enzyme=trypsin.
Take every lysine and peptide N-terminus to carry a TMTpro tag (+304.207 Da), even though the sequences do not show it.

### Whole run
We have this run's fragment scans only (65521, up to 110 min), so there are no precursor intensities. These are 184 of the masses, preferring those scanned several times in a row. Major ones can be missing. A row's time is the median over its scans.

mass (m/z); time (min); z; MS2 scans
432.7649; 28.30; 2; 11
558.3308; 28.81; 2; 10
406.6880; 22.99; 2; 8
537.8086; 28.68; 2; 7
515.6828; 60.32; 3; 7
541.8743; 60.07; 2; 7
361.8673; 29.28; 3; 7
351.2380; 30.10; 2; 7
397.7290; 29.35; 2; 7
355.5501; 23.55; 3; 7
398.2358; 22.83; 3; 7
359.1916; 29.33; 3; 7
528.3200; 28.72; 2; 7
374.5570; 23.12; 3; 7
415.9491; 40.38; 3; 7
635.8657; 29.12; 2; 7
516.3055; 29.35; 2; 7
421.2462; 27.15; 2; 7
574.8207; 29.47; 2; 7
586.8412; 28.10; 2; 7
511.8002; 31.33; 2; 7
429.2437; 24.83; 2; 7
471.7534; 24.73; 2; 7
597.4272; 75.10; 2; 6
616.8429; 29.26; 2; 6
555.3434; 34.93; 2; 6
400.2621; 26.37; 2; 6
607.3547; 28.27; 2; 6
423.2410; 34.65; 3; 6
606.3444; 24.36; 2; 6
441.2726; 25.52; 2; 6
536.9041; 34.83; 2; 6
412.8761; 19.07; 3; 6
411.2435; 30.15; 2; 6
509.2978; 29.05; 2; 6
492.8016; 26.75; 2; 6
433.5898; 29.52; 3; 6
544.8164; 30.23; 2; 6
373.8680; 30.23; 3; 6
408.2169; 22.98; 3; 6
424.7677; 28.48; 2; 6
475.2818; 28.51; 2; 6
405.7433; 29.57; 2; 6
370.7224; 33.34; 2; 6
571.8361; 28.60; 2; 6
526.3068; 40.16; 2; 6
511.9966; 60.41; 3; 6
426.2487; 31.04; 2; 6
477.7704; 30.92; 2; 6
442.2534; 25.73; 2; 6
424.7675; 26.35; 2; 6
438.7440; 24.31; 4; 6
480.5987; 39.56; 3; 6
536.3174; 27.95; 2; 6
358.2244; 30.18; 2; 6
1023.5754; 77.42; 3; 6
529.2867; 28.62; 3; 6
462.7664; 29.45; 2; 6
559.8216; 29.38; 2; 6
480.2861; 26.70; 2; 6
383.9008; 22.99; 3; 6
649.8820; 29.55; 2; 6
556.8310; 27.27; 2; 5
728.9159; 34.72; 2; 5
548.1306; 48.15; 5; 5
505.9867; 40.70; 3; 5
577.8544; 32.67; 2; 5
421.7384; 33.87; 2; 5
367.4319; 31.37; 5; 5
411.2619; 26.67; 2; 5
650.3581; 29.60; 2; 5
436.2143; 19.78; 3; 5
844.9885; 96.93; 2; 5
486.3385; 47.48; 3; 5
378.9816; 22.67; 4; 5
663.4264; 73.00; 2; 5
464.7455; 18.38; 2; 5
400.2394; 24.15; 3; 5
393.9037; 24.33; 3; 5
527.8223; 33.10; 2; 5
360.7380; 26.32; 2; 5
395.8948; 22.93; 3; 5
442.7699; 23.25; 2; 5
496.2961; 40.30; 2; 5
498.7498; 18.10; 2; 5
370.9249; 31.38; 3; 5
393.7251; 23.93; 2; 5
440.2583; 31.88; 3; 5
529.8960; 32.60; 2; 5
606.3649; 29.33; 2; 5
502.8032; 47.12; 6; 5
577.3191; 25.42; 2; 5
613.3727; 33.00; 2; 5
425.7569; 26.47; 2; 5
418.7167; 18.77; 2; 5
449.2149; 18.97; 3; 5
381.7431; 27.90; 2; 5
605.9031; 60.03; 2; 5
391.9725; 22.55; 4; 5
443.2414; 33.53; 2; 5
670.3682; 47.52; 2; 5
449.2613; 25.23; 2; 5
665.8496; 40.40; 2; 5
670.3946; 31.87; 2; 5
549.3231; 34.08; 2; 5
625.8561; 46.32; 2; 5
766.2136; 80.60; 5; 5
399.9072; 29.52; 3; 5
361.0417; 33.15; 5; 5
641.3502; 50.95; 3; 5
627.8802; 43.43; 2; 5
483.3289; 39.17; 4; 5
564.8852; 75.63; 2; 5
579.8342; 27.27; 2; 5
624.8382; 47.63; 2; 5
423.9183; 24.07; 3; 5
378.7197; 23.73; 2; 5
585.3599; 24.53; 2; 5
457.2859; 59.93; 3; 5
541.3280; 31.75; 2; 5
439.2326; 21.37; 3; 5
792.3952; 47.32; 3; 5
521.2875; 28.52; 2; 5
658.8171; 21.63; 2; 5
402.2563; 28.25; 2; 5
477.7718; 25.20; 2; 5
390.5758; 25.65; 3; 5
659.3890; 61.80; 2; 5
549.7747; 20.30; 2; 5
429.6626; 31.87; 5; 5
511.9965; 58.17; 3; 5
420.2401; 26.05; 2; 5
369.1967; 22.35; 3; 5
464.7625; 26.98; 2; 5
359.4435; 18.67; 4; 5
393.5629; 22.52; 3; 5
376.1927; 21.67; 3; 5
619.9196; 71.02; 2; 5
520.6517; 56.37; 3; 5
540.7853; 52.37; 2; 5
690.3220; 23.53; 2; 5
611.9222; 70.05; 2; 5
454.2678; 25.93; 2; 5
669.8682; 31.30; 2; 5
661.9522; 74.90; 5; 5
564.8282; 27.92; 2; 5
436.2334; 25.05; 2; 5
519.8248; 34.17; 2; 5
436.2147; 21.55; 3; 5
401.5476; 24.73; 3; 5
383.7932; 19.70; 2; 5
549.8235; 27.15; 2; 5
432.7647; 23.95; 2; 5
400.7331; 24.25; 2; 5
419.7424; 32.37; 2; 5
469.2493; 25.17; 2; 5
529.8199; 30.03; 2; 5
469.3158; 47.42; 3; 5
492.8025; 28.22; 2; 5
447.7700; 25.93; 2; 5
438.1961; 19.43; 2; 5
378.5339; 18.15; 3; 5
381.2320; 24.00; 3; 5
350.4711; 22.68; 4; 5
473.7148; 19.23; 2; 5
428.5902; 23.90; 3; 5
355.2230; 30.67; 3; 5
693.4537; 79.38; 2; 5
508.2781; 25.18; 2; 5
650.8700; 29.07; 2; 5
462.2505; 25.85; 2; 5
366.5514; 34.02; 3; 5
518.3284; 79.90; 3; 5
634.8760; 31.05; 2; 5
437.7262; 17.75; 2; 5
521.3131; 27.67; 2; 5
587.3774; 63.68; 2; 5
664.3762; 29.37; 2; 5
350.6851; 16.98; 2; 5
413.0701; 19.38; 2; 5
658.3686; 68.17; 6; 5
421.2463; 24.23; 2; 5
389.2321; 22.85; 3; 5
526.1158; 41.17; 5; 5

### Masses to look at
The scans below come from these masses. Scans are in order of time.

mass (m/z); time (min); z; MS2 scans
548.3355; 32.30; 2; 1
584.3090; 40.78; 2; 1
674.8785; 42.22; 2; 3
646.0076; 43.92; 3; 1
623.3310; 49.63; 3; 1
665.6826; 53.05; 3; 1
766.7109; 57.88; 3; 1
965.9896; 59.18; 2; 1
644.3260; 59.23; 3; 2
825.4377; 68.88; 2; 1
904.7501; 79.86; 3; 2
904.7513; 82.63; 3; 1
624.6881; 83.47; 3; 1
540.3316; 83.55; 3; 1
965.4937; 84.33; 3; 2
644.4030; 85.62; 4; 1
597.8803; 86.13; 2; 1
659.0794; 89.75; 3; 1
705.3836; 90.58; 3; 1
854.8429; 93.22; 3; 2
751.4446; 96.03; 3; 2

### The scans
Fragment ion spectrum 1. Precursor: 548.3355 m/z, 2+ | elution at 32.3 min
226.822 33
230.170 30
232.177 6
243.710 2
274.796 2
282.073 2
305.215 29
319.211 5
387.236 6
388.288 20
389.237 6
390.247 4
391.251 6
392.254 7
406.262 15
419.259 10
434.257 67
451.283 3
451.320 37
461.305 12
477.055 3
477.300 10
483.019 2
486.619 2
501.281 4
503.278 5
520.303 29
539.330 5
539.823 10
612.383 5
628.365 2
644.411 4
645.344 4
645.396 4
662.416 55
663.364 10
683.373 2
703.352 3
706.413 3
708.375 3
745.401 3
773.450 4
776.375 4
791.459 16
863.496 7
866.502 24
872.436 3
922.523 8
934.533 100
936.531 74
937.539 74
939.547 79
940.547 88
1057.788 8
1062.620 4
Matches: unidentified

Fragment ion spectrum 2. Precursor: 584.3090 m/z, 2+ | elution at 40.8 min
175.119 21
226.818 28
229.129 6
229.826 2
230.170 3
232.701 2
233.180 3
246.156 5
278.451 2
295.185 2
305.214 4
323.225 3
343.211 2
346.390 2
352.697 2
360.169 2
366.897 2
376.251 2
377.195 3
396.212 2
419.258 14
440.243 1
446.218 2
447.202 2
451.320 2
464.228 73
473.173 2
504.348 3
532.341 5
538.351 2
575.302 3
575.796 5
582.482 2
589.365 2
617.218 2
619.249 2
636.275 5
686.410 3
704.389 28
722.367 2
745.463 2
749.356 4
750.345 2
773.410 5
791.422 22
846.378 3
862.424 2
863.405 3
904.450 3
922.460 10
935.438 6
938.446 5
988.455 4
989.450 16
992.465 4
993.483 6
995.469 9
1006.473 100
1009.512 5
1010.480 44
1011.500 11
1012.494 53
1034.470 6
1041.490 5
Matches:
1. NIGDSMAR (99%)
Matched peaks: [(175.119, "y1"), (229.129, "y2-NH3"), (246.156, "y2"), (305.214, "intact tag"), (360.169, "y3-NH3"), (377.195, "y3"), (419.258, "b1"), (446.218, "y4-H2O"), (447.202, "y4-NH3"), (464.228, "y4"), (504.348, "a2"), (532.341, "b2"), (575.302, "precursor-H2O²⁺"), (575.796, "precursor-NH3²⁺"), (589.365, "b3"), (619.249, "y6-NH3"), (636.275, "y6"), (704.389, "b4"), (749.356, "y7"), (773.410, "b5-H2O"), (791.422, "b5"), (904.450, "b6-H2O"), (922.460, "b6"), (993.483, "b7")]

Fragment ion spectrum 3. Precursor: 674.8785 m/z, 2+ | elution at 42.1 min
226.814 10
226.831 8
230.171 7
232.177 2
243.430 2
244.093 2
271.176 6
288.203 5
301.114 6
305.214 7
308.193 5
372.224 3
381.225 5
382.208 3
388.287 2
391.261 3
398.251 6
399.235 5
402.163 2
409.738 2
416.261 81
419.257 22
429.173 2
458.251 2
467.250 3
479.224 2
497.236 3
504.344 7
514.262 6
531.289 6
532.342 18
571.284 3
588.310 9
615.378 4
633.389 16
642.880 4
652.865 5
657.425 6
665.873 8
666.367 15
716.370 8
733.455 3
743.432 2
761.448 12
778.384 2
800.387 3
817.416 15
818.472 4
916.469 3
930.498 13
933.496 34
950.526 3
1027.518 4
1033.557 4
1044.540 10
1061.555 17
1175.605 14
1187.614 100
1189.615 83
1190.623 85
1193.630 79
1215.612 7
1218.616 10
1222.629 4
Matches:
1. NLTQGDQIR (99%)
Matched peaks: [(244.093, "internal DQ"), (271.176, "y2-NH3"), (288.203, "y2"), (301.114, "internal QGD"), (305.214, "intact tag"), (391.261, "a1"), (398.251, "y3-H2O"), (399.235, "y3-NH3"), (402.163, "internal TQGD"), (416.261, "y3"), (419.257, "b1"), (429.173, "internal QGDQ"), (504.344, "a2"), (514.262, "y4-NH3"), (531.289, "y4"), (532.342, "b2"), (571.284, "y5-NH3"), (588.310, "y5"), (615.378, "b3-H2O"), (633.389, "b3"), (665.873, "precursor-H2O²⁺"), (666.367, "precursor-NH3²⁺"), (716.370, "y6"), (733.455, "a4"), (743.432, "b4-H2O"), (761.448, "b4"), (800.387, "y7-NH3"), (817.416, "y7"), (818.472, "b5"), (916.469, "b6-NH3"), (930.498, "y8"), (933.496, "b6"), (1033.557, "a7"), (1061.555, "b7")]

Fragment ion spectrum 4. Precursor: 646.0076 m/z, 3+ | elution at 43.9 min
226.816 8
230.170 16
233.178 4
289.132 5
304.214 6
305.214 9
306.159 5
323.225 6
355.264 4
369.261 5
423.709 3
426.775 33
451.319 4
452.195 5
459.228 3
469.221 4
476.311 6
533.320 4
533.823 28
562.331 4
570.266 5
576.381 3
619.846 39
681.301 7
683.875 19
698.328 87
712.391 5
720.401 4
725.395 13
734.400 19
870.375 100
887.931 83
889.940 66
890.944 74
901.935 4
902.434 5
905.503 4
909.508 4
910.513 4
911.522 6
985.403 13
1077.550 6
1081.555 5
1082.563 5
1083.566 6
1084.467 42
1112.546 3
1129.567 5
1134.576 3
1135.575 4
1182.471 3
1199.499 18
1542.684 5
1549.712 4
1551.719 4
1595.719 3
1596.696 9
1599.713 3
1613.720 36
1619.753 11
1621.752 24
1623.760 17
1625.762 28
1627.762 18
Matches:
1. KDVDGDQTYMR (99%)
Matched peaks: [(289.132, "y2-NH3"), (305.214, "intact tag"), (306.159, "y2"), (369.261, "b1²⁺"), (426.775, "b2²⁺"), (452.195, "y3-NH3"), (469.221, "y3"), (476.311, "b3²⁺"), (533.823, "b4²⁺"), (562.331, "b5²⁺"), (570.266, "y4"), (619.846, "b6²⁺"), (681.301, "y5-NH3"), (683.875, "b7²⁺"), (698.328, "y5"), (725.395, "b8-H2O²⁺"), (734.400, "b8²⁺"), (870.375, "y7"), (985.403, "y8"), (1084.467, "y9"), (1182.471, "y10-NH3"), (1199.499, "y10")]

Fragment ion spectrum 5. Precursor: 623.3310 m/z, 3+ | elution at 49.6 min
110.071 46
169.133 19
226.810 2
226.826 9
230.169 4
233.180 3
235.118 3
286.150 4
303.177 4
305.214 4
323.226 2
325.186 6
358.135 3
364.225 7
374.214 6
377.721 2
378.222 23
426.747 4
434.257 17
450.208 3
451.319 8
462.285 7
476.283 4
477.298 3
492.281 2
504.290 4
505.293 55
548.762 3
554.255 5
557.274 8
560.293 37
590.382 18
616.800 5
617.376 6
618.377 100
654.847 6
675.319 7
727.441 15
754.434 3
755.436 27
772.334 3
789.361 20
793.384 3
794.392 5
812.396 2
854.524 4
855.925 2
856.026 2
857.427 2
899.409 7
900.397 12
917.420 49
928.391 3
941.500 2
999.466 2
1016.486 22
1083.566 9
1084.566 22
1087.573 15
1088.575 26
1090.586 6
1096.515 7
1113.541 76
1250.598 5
Matches:
1. EALHPVQNDWAQR (99%)
Matched peaks: [(110.071, "imm H"), (235.118, "internal HP"), (286.150, "y2-NH3"), (303.177, "y2"), (305.214, "intact tag"), (325.186, "internal PVQ"), (358.135, "internal QND"), (374.214, "y3"), (378.222, "b4²⁺"), (426.747, "b5²⁺"), (434.257, "b1"), (450.208, "y7-H2O²⁺"), (476.283, "b6²⁺"), (477.298, "a2"), (505.293, "b2"), (548.762, "y9-NH3²⁺"), (554.255, "internal PVQND"), (557.274, "y9²⁺"), (560.293, "y4"), (590.382, "a3"), (616.800, "y10-H2O²⁺"), (618.377, "b3"), (654.847, "b9²⁺"), (675.319, "y5"), (727.441, "a4"), (755.436, "b4"), (772.334, "y6-NH3"), (789.361, "y6"), (899.409, "y7-H2O"), (900.397, "y7-NH3"), (917.420, "y7"), (999.466, "y8-NH3"), (1016.486, "y8"), (1096.515, "y9-NH3"), (1113.541, "y9"), (1250.598, "y10")]

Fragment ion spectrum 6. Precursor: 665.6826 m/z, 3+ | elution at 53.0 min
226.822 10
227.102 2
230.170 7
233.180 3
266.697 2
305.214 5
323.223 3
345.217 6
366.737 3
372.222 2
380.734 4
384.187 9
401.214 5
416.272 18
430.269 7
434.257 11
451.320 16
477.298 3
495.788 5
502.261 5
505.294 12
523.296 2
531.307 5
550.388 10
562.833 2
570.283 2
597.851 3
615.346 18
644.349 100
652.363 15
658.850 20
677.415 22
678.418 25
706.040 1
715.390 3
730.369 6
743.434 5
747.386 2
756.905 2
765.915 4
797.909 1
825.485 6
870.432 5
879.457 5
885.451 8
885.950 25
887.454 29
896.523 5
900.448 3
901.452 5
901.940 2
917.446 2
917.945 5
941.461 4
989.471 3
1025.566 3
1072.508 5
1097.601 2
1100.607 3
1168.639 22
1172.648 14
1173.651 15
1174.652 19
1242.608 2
Matches:
1. RVEAVMAGM[+15.9949]DITPER (80%)
2. RVEAVM[+15.9949]AGMDITPER (5%)
Too few site-determining ions to place the modification firmly.
Matched peaks (top candidate): [(305.214, "intact tag"), (345.217, "b3²⁺"), (372.222, "b4-NH3²⁺"), (380.734, "b4²⁺"), (384.187, "y3-NH3"), (401.214, "y3"), (430.269, "b5²⁺"), (495.788, "b6²⁺"), (502.261, "y4"), (531.307, "b7²⁺"), (615.346, "y5"), (644.349, "precursor-CH4SO³⁺"), (730.369, "y6"), (743.434, "b4-NH3"), (747.386, "b11²⁺"), (797.909, "b12²⁺"), (870.432, "y8-CH4SO"), (941.461, "y9-CH4SO"), (1072.508, "y10-CH4SO"), (1100.607, "b8-H2O"), (1242.608, "y12-CH4SO")]

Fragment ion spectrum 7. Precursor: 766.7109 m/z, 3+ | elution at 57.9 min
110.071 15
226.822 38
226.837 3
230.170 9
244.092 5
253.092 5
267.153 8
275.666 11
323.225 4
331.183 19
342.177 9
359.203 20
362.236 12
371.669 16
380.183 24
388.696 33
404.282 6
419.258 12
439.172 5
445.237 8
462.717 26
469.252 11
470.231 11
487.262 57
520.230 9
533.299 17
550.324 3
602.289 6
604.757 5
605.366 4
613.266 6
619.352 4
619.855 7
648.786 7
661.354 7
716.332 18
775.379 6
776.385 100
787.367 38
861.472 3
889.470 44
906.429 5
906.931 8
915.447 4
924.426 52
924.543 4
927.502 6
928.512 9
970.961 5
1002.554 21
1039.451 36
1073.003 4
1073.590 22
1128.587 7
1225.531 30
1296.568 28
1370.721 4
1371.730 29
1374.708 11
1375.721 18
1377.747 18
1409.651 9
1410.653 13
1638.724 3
Matches:
1. GGNQDLLAWDHANDQPSR (99%)
Matched peaks: [(110.071, "imm H"), (244.092, "internal QD"), (253.092, "internal DH"), (342.177, "y3-NH3"), (359.203, "y3"), (362.236, "b1"), (419.258, "b2"), (439.172, "internal WDH"), (462.717, "y8²⁺"), (469.252, "y4-H2O"), (470.231, "y4-NH3"), (487.262, "y4"), (520.230, "y9²⁺"), (533.299, "b3"), (602.289, "y5"), (604.757, "y10-NH3²⁺"), (613.266, "y10²⁺"), (648.786, "y11²⁺"), (661.354, "b4"), (716.332, "y6"), (776.385, "b5"), (787.367, "y7"), (861.472, "a6"), (889.470, "b6"), (906.429, "b14²⁺"), (906.931, "b14²⁺+i"), (924.426, "y8"), (1002.554, "b7"), (1039.451, "y9"), (1073.590, "b8"), (1225.531, "y10"), (1296.568, "y11"), (1409.651, "y12"), (1410.653, "y12+i")]

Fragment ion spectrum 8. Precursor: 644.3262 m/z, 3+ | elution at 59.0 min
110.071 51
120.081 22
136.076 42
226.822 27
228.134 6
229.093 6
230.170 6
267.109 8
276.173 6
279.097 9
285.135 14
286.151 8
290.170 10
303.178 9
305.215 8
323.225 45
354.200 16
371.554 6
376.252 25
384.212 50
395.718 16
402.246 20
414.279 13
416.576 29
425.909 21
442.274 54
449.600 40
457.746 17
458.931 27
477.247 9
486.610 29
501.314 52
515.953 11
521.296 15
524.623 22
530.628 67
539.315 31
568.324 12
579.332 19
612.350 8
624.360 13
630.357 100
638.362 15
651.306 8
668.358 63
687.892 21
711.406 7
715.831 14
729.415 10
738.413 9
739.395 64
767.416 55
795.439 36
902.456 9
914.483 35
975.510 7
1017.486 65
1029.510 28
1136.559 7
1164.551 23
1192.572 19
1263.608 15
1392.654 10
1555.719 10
Matches:
1. AYEAYDFHEVVQR (99%)
Matched peaks: [(110.071, "imm H"), (120.081, "imm F"), (136.076, "imm Y"), (228.134, "internal VQ"), (267.109, "internal HE"), (279.097, "internal YD"), (285.135, "internal FH"), (286.151, "y2-NH3"), (303.178, "y2"), (305.215, "intact tag"), (376.252, "b1"), (384.212, "y6²⁺"), (402.246, "y3"), (457.746, "y7²⁺"), (501.314, "y4"), (539.315, "b2"), (612.350, "y5-H2O"), (630.357, "y5"), (651.306, "b8²⁺"), (668.358, "b3"), (715.831, "b9²⁺"), (739.395, "b4"), (767.416, "y6"), (902.456, "b5"), (914.483, "y7"), (1017.486, "b6"), (1029.510, "y8"), (1136.559, "a7"), (1164.551, "b7"), (1192.572, "y9"), (1263.608, "y10"), (1392.654, "y11"), (1555.719, "y12")]

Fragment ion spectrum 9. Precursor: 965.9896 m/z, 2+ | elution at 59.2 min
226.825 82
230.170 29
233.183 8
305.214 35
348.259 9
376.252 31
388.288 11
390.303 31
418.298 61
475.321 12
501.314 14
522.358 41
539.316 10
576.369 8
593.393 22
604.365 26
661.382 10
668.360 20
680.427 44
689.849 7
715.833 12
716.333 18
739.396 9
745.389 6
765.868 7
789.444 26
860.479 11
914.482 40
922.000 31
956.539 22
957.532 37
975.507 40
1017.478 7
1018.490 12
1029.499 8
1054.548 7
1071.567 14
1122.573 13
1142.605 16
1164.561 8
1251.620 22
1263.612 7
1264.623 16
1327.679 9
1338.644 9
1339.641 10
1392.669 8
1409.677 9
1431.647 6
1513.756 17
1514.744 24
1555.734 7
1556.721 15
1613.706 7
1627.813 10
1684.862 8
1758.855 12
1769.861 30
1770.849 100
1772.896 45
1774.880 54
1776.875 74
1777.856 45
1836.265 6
Same neutral mass as scan 8, at another charge and at about the same time. Recurring here: scan 8's b7, b9²⁺, y4, y7, y8, y10, y11 and y12.
Matches:
1. AYEAYDFHEVVQR (90%)
Matched peaks: [(305.214, "intact tag"), (348.259, "a1"), (376.252, "b1"), (501.314, "y4"), (539.316, "b2"), (668.360, "b3"), (715.833, "b9²⁺"), (716.333, "b9²⁺+i"), (739.396, "b4"), (914.482, "y7"), (1017.478, "b6"), (1029.499, "y8"), (1164.561, "b7"), (1263.612, "y10"), (1392.669, "y11"), (1555.734, "y12")]

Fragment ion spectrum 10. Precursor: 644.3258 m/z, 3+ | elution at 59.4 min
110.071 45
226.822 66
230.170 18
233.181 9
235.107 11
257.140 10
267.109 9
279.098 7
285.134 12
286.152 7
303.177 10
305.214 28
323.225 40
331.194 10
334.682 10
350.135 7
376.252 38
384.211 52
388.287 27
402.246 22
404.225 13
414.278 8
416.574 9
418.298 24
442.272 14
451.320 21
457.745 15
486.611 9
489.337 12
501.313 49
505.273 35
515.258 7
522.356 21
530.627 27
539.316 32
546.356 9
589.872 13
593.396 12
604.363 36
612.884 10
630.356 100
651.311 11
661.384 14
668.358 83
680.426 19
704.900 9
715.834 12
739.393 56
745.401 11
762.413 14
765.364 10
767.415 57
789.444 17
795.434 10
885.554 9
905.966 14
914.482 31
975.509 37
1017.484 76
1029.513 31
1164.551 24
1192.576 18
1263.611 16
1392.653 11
Same precursor as scan 8 and at about the same time. Recurring here: that scan's y6, y6²⁺, y7, y7²⁺, y8, y9, y10 and y11.
Matches:
1. AYEAYDFHEVVQR (99%)
Matched peaks: [(110.071, "imm H"), (235.107, "internal AY"), (257.140, "internal FH-CO"), (267.109, "internal HE"), (279.098, "internal YD"), (285.134, "internal FH"), (286.152, "y2-NH3"), (303.177, "y2"), (305.214, "intact tag"), (350.135, "internal AYD"), (376.252, "b1"), (384.211, "y6²⁺"), (402.246, "y3"), (457.745, "y7²⁺"), (501.313, "y4"), (515.258, "y8²⁺"), (539.316, "b2"), (630.356, "y5"), (651.311, "b8²⁺"), (668.358, "b3"), (715.834, "b9²⁺"), (739.393, "b4"), (765.364, "b10²⁺"), (767.415, "y6"), (914.482, "y7"), (1017.484, "b6"), (1029.513, "y8"), (1164.551, "b7"), (1192.576, "y9"), (1263.611, "y10"), (1392.653, "y11")]

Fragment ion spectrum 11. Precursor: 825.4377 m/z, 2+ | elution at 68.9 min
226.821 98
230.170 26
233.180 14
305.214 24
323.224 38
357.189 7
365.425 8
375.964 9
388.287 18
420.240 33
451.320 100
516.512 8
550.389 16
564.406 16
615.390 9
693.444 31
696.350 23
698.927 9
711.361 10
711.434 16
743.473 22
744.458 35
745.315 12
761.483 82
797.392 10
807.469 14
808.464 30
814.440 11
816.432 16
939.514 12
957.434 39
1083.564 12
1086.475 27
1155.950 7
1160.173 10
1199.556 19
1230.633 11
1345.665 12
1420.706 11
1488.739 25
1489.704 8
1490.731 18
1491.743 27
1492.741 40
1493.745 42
Matches:
1. DFGSMDELK (99%)
Matched peaks: [(305.214, "intact tag"), (420.240, "b1"), (451.320, "y1"), (564.406, "y2"), (693.444, "y3"), (711.361, "b4"), (808.464, "y4"), (816.432, "precursor-H2O²⁺"), (939.514, "y5"), (957.434, "b6"), (1083.564, "y7"), (1086.475, "b7"), (1199.556, "b8"), (1230.633, "y8")]

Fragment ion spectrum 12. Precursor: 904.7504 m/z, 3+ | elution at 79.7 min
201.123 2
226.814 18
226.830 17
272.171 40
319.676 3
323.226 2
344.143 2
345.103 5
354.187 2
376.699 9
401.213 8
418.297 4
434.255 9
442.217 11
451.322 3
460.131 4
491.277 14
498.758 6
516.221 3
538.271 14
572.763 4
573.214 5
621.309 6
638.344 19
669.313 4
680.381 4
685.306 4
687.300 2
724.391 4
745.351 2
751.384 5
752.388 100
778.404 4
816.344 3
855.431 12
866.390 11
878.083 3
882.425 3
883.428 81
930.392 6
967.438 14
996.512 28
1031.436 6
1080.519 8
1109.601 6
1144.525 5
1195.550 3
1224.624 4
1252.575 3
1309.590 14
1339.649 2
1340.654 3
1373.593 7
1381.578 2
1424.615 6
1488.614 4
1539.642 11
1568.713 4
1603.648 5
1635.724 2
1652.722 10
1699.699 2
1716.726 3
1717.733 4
Matches:
1. EGFNMILDDGGDLTNMM[+15.9949]HEPR (55%)
2. EGFNMILDDGGDLTNM[+15.9949]MHEPR (45%)
Too few site-determining ions to place the modification firmly.
Matched peaks (top candidate): [(272.171, "y2"), (344.143, "internal LDD"), (345.103, "internal DDGG"), (401.213, "y3"), (434.255, "b1"), (491.277, "b2"), (516.221, "y8²⁺"), (538.271, "y4"), (572.763, "y9²⁺"), (621.309, "y5-CH4SO"), (638.344, "b3"), (685.306, "y5"), (687.300, "y12²⁺"), (724.391, "a4"), (752.388, "b4"), (816.344, "y6"), (855.431, "a5"), (866.390, "y7-CH4SO"), (883.428, "b5"), (930.392, "y7"), (967.438, "y8-CH4SO"), (996.512, "b6"), (1031.436, "y8"), (1080.519, "y9-CH4SO"), (1109.601, "b7"), (1144.525, "y9"), (1195.550, "y10-CH4SO"), (1224.624, "b8"), (1252.575, "y11-CH4SO"), (1309.590, "y12-CH4SO"), (1339.649, "b9"), (1340.654, "b9+i"), (1373.593, "y12"), (1424.615, "y13-CH4SO"), (1488.614, "y13"), (1539.642, "y14-CH4SO"), (1568.713, "b12"), (1603.648, "y14"), (1652.722, "y15-CH4SO"), (1699.699, "y15-NH3"), (1716.726, "y15"), (1717.733, "y15+i")]

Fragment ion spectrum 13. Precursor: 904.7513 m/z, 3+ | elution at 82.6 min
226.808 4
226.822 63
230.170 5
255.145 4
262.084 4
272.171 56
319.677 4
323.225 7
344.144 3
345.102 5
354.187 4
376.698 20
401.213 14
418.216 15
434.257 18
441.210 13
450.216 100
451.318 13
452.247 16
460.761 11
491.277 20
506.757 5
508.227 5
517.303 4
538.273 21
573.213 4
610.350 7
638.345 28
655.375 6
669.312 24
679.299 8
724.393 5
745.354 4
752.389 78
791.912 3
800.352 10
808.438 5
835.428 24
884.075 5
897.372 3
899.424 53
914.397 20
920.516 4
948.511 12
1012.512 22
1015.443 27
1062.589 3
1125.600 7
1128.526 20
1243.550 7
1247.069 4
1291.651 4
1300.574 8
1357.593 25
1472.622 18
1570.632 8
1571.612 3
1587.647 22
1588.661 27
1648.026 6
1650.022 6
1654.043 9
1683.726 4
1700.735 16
Matches:
1. EGFNM[+15.9949]ILDDGGDLTNMMHEPR (99%)
Matched peaks: [(255.145, "y2-NH3"), (262.084, "internal NM[+15.9949]"), (272.171, "y2"), (344.144, "internal LDD"), (345.102, "internal DDGG"), (401.213, "y3"), (434.257, "b1"), (491.277, "b2"), (508.227, "y8²⁺"), (538.273, "y4"), (610.350, "a3"), (638.345, "b3"), (669.312, "y5"), (679.299, "y12²⁺"), (724.393, "a4"), (752.389, "b4"), (800.352, "y6"), (835.428, "b5-CH4SO"), (897.372, "y7-NH3"), (899.424, "b5"), (914.397, "y7"), (948.511, "b6-CH4SO"), (1012.512, "b6"), (1015.443, "y8"), (1125.600, "b7"), (1128.526, "y9"), (1243.550, "y10"), (1291.651, "b9-CH4SO"), (1300.574, "y11"), (1357.593, "y12"), (1472.622, "y13"), (1570.632, "y14-NH3"), (1587.647, "y14"), (1588.661, "y14+i"), (1700.735, "y15")]

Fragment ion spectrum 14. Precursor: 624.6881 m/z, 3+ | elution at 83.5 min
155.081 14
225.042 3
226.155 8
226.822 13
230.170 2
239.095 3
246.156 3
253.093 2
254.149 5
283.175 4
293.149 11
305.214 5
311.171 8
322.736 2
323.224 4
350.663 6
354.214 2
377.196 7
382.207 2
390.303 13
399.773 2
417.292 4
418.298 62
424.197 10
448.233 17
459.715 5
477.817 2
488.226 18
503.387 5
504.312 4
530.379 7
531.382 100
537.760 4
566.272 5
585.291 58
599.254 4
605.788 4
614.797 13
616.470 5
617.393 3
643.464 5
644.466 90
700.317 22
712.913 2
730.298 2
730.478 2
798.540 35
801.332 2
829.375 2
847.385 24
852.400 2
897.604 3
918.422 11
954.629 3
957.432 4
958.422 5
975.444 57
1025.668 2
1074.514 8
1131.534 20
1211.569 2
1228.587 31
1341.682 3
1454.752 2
Matches:
1. IILPGVGAFDHAMAR (99%)
Matched peaks: [(155.081, "internal PG"), (246.156, "y2"), (253.093, "internal DH"), (254.149, "internal PGV"), (293.149, "y5²⁺"), (305.214, "intact tag"), (311.171, "internal PGVG"), (350.663, "y6²⁺"), (377.196, "y3"), (382.207, "internal PGVGA"), (390.303, "a1"), (418.298, "b1"), (424.197, "y7²⁺"), (448.233, "y4"), (459.715, "y8²⁺"), (488.226, "y9²⁺"), (503.387, "a2"), (531.382, "b2"), (537.760, "y10²⁺"), (566.272, "y11²⁺"), (585.291, "y5"), (605.788, "y12-H2O²⁺"), (614.797, "y12²⁺"), (616.470, "a3"), (644.466, "b3"), (700.317, "y6"), (712.913, "b11²⁺"), (798.540, "b5"), (829.375, "y7-H2O"), (847.385, "y7"), (897.604, "b6"), (918.422, "y8"), (954.629, "b7"), (957.432, "y9-H2O"), (958.422, "y9-NH3"), (975.444, "y9"), (1025.668, "b8"), (1074.514, "y10"), (1131.534, "y11"), (1211.569, "y12-NH3"), (1228.587, "y12"), (1341.682, "y13"), (1454.752, "y14")]

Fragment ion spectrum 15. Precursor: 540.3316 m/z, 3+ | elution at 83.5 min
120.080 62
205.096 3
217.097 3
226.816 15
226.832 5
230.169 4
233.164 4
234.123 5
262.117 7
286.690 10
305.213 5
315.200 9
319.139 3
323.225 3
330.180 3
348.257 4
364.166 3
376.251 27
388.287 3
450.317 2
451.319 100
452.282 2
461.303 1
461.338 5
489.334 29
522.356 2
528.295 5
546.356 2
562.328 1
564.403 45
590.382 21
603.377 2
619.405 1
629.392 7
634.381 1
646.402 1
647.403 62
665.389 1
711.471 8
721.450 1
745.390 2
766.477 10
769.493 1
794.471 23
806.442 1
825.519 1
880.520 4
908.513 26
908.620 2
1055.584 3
Matches:
1. AITGFNFIK (99%)
Matched peaks: [(120.080, "imm F"), (205.096, "internal GF"), (234.123, "internal FN-CO"), (262.117, "internal FN"), (305.213, "intact tag"), (319.139, "internal GFN"), (348.257, "a1"), (376.251, "b1"), (451.319, "y1"), (461.338, "a2"), (489.334, "b2"), (564.403, "y2"), (590.382, "b3"), (619.405, "a4"), (629.392, "b4-H2O"), (647.403, "b4"), (711.471, "y3"), (766.477, "a5"), (794.471, "b5"), (825.519, "y4"), (880.520, "a6"), (908.513, "b6"), (1055.584, "b7")]

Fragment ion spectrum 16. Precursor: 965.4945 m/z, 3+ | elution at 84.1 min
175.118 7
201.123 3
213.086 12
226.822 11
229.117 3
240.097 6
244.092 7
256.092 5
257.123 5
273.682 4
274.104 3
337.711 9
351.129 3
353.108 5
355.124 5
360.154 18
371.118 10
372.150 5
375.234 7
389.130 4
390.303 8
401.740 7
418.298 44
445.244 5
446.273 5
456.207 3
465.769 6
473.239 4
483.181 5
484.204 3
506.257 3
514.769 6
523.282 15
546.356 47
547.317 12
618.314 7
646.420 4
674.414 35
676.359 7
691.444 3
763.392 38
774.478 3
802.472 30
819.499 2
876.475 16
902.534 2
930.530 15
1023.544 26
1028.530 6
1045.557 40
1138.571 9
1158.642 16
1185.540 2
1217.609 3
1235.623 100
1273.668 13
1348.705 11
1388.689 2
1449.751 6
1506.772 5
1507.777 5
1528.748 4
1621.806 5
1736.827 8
Matches:
1. IQQQQDIDN[+0.9840]GTLPDFISETASIR (99%)
Matched peaks: [(175.118, "y1"), (201.123, "internal IS"), (213.086, "internal PD"), (229.117, "internal DI"), (244.092, "internal QD"), (256.092, "internal N[+0.9840]GT-H2O"), (257.123, "internal QQ"), (274.104, "internal N[+0.9840]GT"), (360.154, "internal PDF"), (372.150, "internal QQD"), (375.234, "y3"), (389.130, "internal DN[+0.9840]GT"), (390.303, "a1"), (418.298, "b1"), (446.273, "y4"), (473.239, "internal LPDF"), (546.356, "b2"), (547.317, "y5"), (618.314, "y11²⁺"), (646.420, "a3"), (674.414, "b3"), (676.359, "y6"), (763.392, "y7"), (774.478, "a4"), (802.472, "b4"), (876.475, "y8"), (902.534, "a5"), (930.530, "b5"), (1023.544, "y9"), (1028.530, "b6-NH3"), (1045.557, "b6"), (1138.571, "y10"), (1158.642, "b7"), (1217.609, "y11-H2O"), (1235.623, "y11"), (1273.668, "b8"), (1348.705, "y12"), (1388.689, "b9"), (1449.751, "y13"), (1506.772, "y14"), (1507.777, "y14+i"), (1528.748, "b11-H2O"), (1621.806, "y15"), (1736.827, "y16")]

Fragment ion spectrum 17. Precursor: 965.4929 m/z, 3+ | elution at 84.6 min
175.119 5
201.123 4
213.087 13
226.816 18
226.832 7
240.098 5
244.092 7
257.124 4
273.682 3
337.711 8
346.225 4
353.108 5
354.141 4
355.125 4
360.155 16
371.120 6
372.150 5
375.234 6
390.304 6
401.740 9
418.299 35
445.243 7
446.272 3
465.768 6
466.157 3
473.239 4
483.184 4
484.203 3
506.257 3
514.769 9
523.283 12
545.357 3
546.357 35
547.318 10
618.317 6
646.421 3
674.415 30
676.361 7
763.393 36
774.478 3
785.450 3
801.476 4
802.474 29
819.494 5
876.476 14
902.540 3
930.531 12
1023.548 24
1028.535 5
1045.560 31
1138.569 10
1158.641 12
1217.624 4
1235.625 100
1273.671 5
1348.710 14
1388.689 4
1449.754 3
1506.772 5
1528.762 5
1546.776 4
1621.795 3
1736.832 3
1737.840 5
Same precursor as scan 16 and at about the same time. Recurring here: scan 16's y10, y11, y11²⁺, y12, y13, y14, y15 and y16.
Matches:
1. IQQQQDIDN[+0.9840]GTLPDFISETASIR (99%)
Matched peaks: [(175.119, "y1"), (201.123, "internal IS"), (213.087, "internal PD"), (244.092, "internal QD"), (257.124, "internal QQ"), (360.155, "internal PDF"), (372.150, "internal QQD"), (375.234, "y3"), (390.304, "a1"), (418.299, "b1"), (446.272, "y4"), (473.239, "internal LPDF"), (546.357, "b2"), (547.318, "y5"), (618.317, "y11²⁺"), (646.421, "a3"), (674.415, "b3"), (676.361, "y6"), (763.393, "y7"), (774.478, "a4"), (785.450, "b4-NH3"), (802.474, "b4"), (876.476, "y8"), (902.540, "a5"), (930.531, "b5"), (1023.548, "y9"), (1028.535, "b6-NH3"), (1045.560, "b6"), (1138.569, "y10"), (1158.641, "b7"), (1217.624, "y11-H2O"), (1235.625, "y11"), (1273.671, "b8"), (1348.710, "y12"), (1388.689, "b9"), (1449.754, "y13"), (1506.772, "y14"), (1528.762, "b11-H2O"), (1546.776, "b11"), (1621.795, "y15"), (1736.832, "y16"), (1737.840, "y16+i")]

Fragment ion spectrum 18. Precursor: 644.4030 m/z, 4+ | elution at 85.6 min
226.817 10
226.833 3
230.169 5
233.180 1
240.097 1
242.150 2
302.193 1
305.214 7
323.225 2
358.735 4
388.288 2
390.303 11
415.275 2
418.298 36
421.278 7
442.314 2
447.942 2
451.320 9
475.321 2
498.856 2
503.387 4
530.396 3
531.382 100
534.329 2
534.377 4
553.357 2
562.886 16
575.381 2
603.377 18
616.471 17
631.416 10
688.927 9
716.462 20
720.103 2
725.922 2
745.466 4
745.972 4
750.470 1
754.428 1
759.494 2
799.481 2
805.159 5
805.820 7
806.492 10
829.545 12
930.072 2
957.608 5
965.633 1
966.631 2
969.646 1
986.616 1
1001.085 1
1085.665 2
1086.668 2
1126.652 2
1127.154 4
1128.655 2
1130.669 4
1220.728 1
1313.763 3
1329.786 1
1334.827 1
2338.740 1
Matches:
1. LGQLLQQLDHGALKK (99%)
Matched peaks: [(242.150, "internal QL"), (305.214, "intact tag"), (390.303, "a1"), (418.298, "b1"), (421.278, "y6³⁺"), (442.314, "y2²⁺"), (451.320, "y1"), (475.321, "b2"), (498.856, "y3²⁺"), (534.377, "y4²⁺"), (562.886, "y5²⁺"), (575.381, "a3"), (603.377, "b3"), (631.416, "y6²⁺"), (688.927, "y7²⁺"), (716.462, "b4"), (725.922, "b10²⁺"), (745.466, "y8²⁺"), (745.972, "y8²⁺+i"), (754.428, "b11²⁺"), (829.545, "b5"), (930.072, "y11²⁺"), (957.608, "b6"), (986.616, "y12²⁺"), (1085.665, "b7"), (1086.668, "b7+i"), (1313.763, "b9")]

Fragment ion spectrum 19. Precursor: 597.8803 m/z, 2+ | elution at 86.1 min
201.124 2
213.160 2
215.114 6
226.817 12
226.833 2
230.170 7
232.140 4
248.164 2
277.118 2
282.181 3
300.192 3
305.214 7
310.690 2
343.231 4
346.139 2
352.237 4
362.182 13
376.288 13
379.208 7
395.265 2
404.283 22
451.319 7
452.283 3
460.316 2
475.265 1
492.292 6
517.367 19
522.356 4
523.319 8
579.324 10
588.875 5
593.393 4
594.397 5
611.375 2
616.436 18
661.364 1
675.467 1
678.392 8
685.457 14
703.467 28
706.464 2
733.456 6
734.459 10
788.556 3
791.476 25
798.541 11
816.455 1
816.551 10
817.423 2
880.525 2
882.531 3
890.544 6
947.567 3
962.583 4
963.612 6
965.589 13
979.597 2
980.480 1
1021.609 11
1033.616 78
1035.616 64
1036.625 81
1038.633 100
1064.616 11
Matches:
1. VLVSIFGR (99%)
Matched peaks: [(215.114, "y2-NH3"), (232.140, "y2"), (282.181, "internal LVS-H2O"), (300.192, "internal LVS"), (305.214, "intact tag"), (362.182, "y3-NH3"), (376.288, "a1"), (379.208, "y3"), (404.283, "b1"), (475.265, "y4-NH3"), (492.292, "y4"), (517.367, "b2"), (579.324, "y5"), (588.875, "precursor-H2O²⁺"), (616.436, "b3"), (661.364, "y6-NH3"), (675.467, "a4"), (678.392, "y6"), (685.457, "b4-H2O"), (703.467, "b4"), (788.556, "a5"), (791.476, "y7"), (798.541, "b5-H2O"), (816.551, "b5"), (963.612, "b6")]

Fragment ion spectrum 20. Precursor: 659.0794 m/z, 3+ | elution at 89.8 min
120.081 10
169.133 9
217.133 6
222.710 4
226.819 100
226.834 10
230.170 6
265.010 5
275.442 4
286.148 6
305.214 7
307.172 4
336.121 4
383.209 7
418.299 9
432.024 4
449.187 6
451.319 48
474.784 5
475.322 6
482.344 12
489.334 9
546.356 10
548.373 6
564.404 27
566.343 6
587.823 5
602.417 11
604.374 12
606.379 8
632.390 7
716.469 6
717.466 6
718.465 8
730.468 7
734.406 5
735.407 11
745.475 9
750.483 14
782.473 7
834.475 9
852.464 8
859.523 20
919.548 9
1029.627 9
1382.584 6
Matches:
1. LALQELGPVWIK (99%)
Matched peaks: [(305.214, "intact tag"), (383.209, "internal PVW"), (418.299, "b1"), (451.319, "y1"), (489.334, "b2"), (564.404, "y2"), (602.417, "b3"), (730.468, "b4"), (750.483, "y3"), (859.523, "b5"), (1029.627, "b7")]

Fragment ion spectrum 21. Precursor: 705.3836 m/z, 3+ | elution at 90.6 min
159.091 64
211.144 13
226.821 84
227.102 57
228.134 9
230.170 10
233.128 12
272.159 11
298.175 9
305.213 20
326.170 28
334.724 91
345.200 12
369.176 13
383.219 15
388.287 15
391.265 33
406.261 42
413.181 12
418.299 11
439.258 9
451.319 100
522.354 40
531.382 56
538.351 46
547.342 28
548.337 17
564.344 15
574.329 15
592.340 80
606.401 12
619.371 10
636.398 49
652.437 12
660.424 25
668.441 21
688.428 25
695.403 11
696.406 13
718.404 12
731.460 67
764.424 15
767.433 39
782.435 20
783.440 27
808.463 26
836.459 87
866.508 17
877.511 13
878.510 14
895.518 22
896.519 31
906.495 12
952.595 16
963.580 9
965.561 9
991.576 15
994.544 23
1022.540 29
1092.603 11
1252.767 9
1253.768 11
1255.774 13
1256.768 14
Matches:
1. TWPFWPEVMNAK (99%)
Matched peaks: [(159.091, "imm W"), (305.213, "intact tag"), (326.170, "internal PEV"), (406.261, "b1"), (413.181, "internal WPE"), (451.319, "y1"), (522.354, "y2"), (564.344, "a2"), (574.329, "b2-H2O"), (592.340, "b2"), (619.371, "y3-NH3"), (636.398, "y3"), (767.433, "y4"), (808.463, "a4"), (836.459, "b4"), (866.508, "y5"), (994.544, "a5"), (1022.540, "b5"), (1092.603, "y7")]
Looks chimeric with: TAAFSLPILQNLSK, 3+, precursor 704.43. Ions: y2 538.351, b3 548.337, b4 695.403, b5 782.435, b6 895.518

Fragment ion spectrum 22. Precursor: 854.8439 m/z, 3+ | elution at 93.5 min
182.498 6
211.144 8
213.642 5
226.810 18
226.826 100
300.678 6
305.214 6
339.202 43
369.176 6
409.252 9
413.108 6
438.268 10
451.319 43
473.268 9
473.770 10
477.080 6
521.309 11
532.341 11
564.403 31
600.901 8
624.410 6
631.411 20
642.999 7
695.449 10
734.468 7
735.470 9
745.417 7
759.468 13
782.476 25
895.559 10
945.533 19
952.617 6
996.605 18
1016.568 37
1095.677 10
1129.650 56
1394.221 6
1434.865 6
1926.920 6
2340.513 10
Matches:
1. LNVQGEAIPLQVTLSMLK (99%)
Matched peaks: [(211.144, "internal IP"), (305.214, "intact tag"), (339.202, "internal PLQ"), (438.268, "internal PLQV"), (451.319, "y1"), (532.341, "b2"), (564.403, "y2"), (631.411, "b3"), (695.449, "y3"), (759.468, "b4"), (782.476, "y4"), (895.559, "y5"), (945.533, "b6"), (996.605, "y6"), (1016.568, "b7"), (1095.677, "y7"), (1129.650, "b8")]

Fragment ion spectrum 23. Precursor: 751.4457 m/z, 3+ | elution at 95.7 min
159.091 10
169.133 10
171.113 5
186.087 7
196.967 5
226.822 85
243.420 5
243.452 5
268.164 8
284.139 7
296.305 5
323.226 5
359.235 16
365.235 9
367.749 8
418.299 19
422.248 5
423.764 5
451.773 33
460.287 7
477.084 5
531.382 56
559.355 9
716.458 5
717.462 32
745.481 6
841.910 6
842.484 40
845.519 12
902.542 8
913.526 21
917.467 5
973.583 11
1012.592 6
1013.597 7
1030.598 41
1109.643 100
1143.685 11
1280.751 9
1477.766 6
Matches:
1. LLWQGAGLPVAPWVALTR (99%)
Matched peaks: [(159.091, "imm W"), (171.113, "internal GL"), (186.087, "internal QG"), (268.164, "internal GLP"), (284.139, "internal PW"), (418.299, "b1"), (460.287, "y4"), (531.382, "b2"), (559.355, "y5"), (717.462, "b3"), (842.484, "y7"), (845.519, "b4"), (902.542, "b5"), (913.526, "y8"), (973.583, "b6"), (1012.592, "y9"), (1013.597, "y9+i"), (1030.598, "b7"), (1109.643, "y10"), (1143.685, "b8")]

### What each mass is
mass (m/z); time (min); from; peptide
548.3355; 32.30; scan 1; unassigned
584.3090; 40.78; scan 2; NIGDSMAR
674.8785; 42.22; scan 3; NLTQGDQIR
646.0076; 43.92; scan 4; KDVDGDQTYMR
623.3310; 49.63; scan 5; EALHPVQNDWAQR
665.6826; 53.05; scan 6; RVEAVMAGM[+15.9949]DITPER (site uncertain)
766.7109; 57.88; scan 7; GGNQDLLAWDHANDQPSR
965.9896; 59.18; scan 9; AYEAYDFHEVVQR
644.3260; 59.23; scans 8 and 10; AYEAYDFHEVVQR
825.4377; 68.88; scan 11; DFGSMDELK
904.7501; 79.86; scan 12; EGFNMILDDGGDLTNMM[+15.9949]HEPR (site uncertain)
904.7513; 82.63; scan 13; EGFNM[+15.9949]ILDDGGDLTNMMHEPR
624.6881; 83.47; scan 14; IILPGVGAFDHAMAR
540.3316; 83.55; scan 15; AITGFNFIK
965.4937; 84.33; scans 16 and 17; IQQQQDIDN[+0.9840]GTLPDFISETASIR
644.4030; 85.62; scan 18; LGQLLQQLDHGALKK
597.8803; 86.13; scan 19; VLVSIFGR
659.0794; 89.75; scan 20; LALQELGPVWIK
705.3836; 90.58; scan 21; TWPFWPEVMNAK
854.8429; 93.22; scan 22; LNVQGEAIPLQVTLSMLK
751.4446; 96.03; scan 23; LLWQGAGLPVAPWVALTR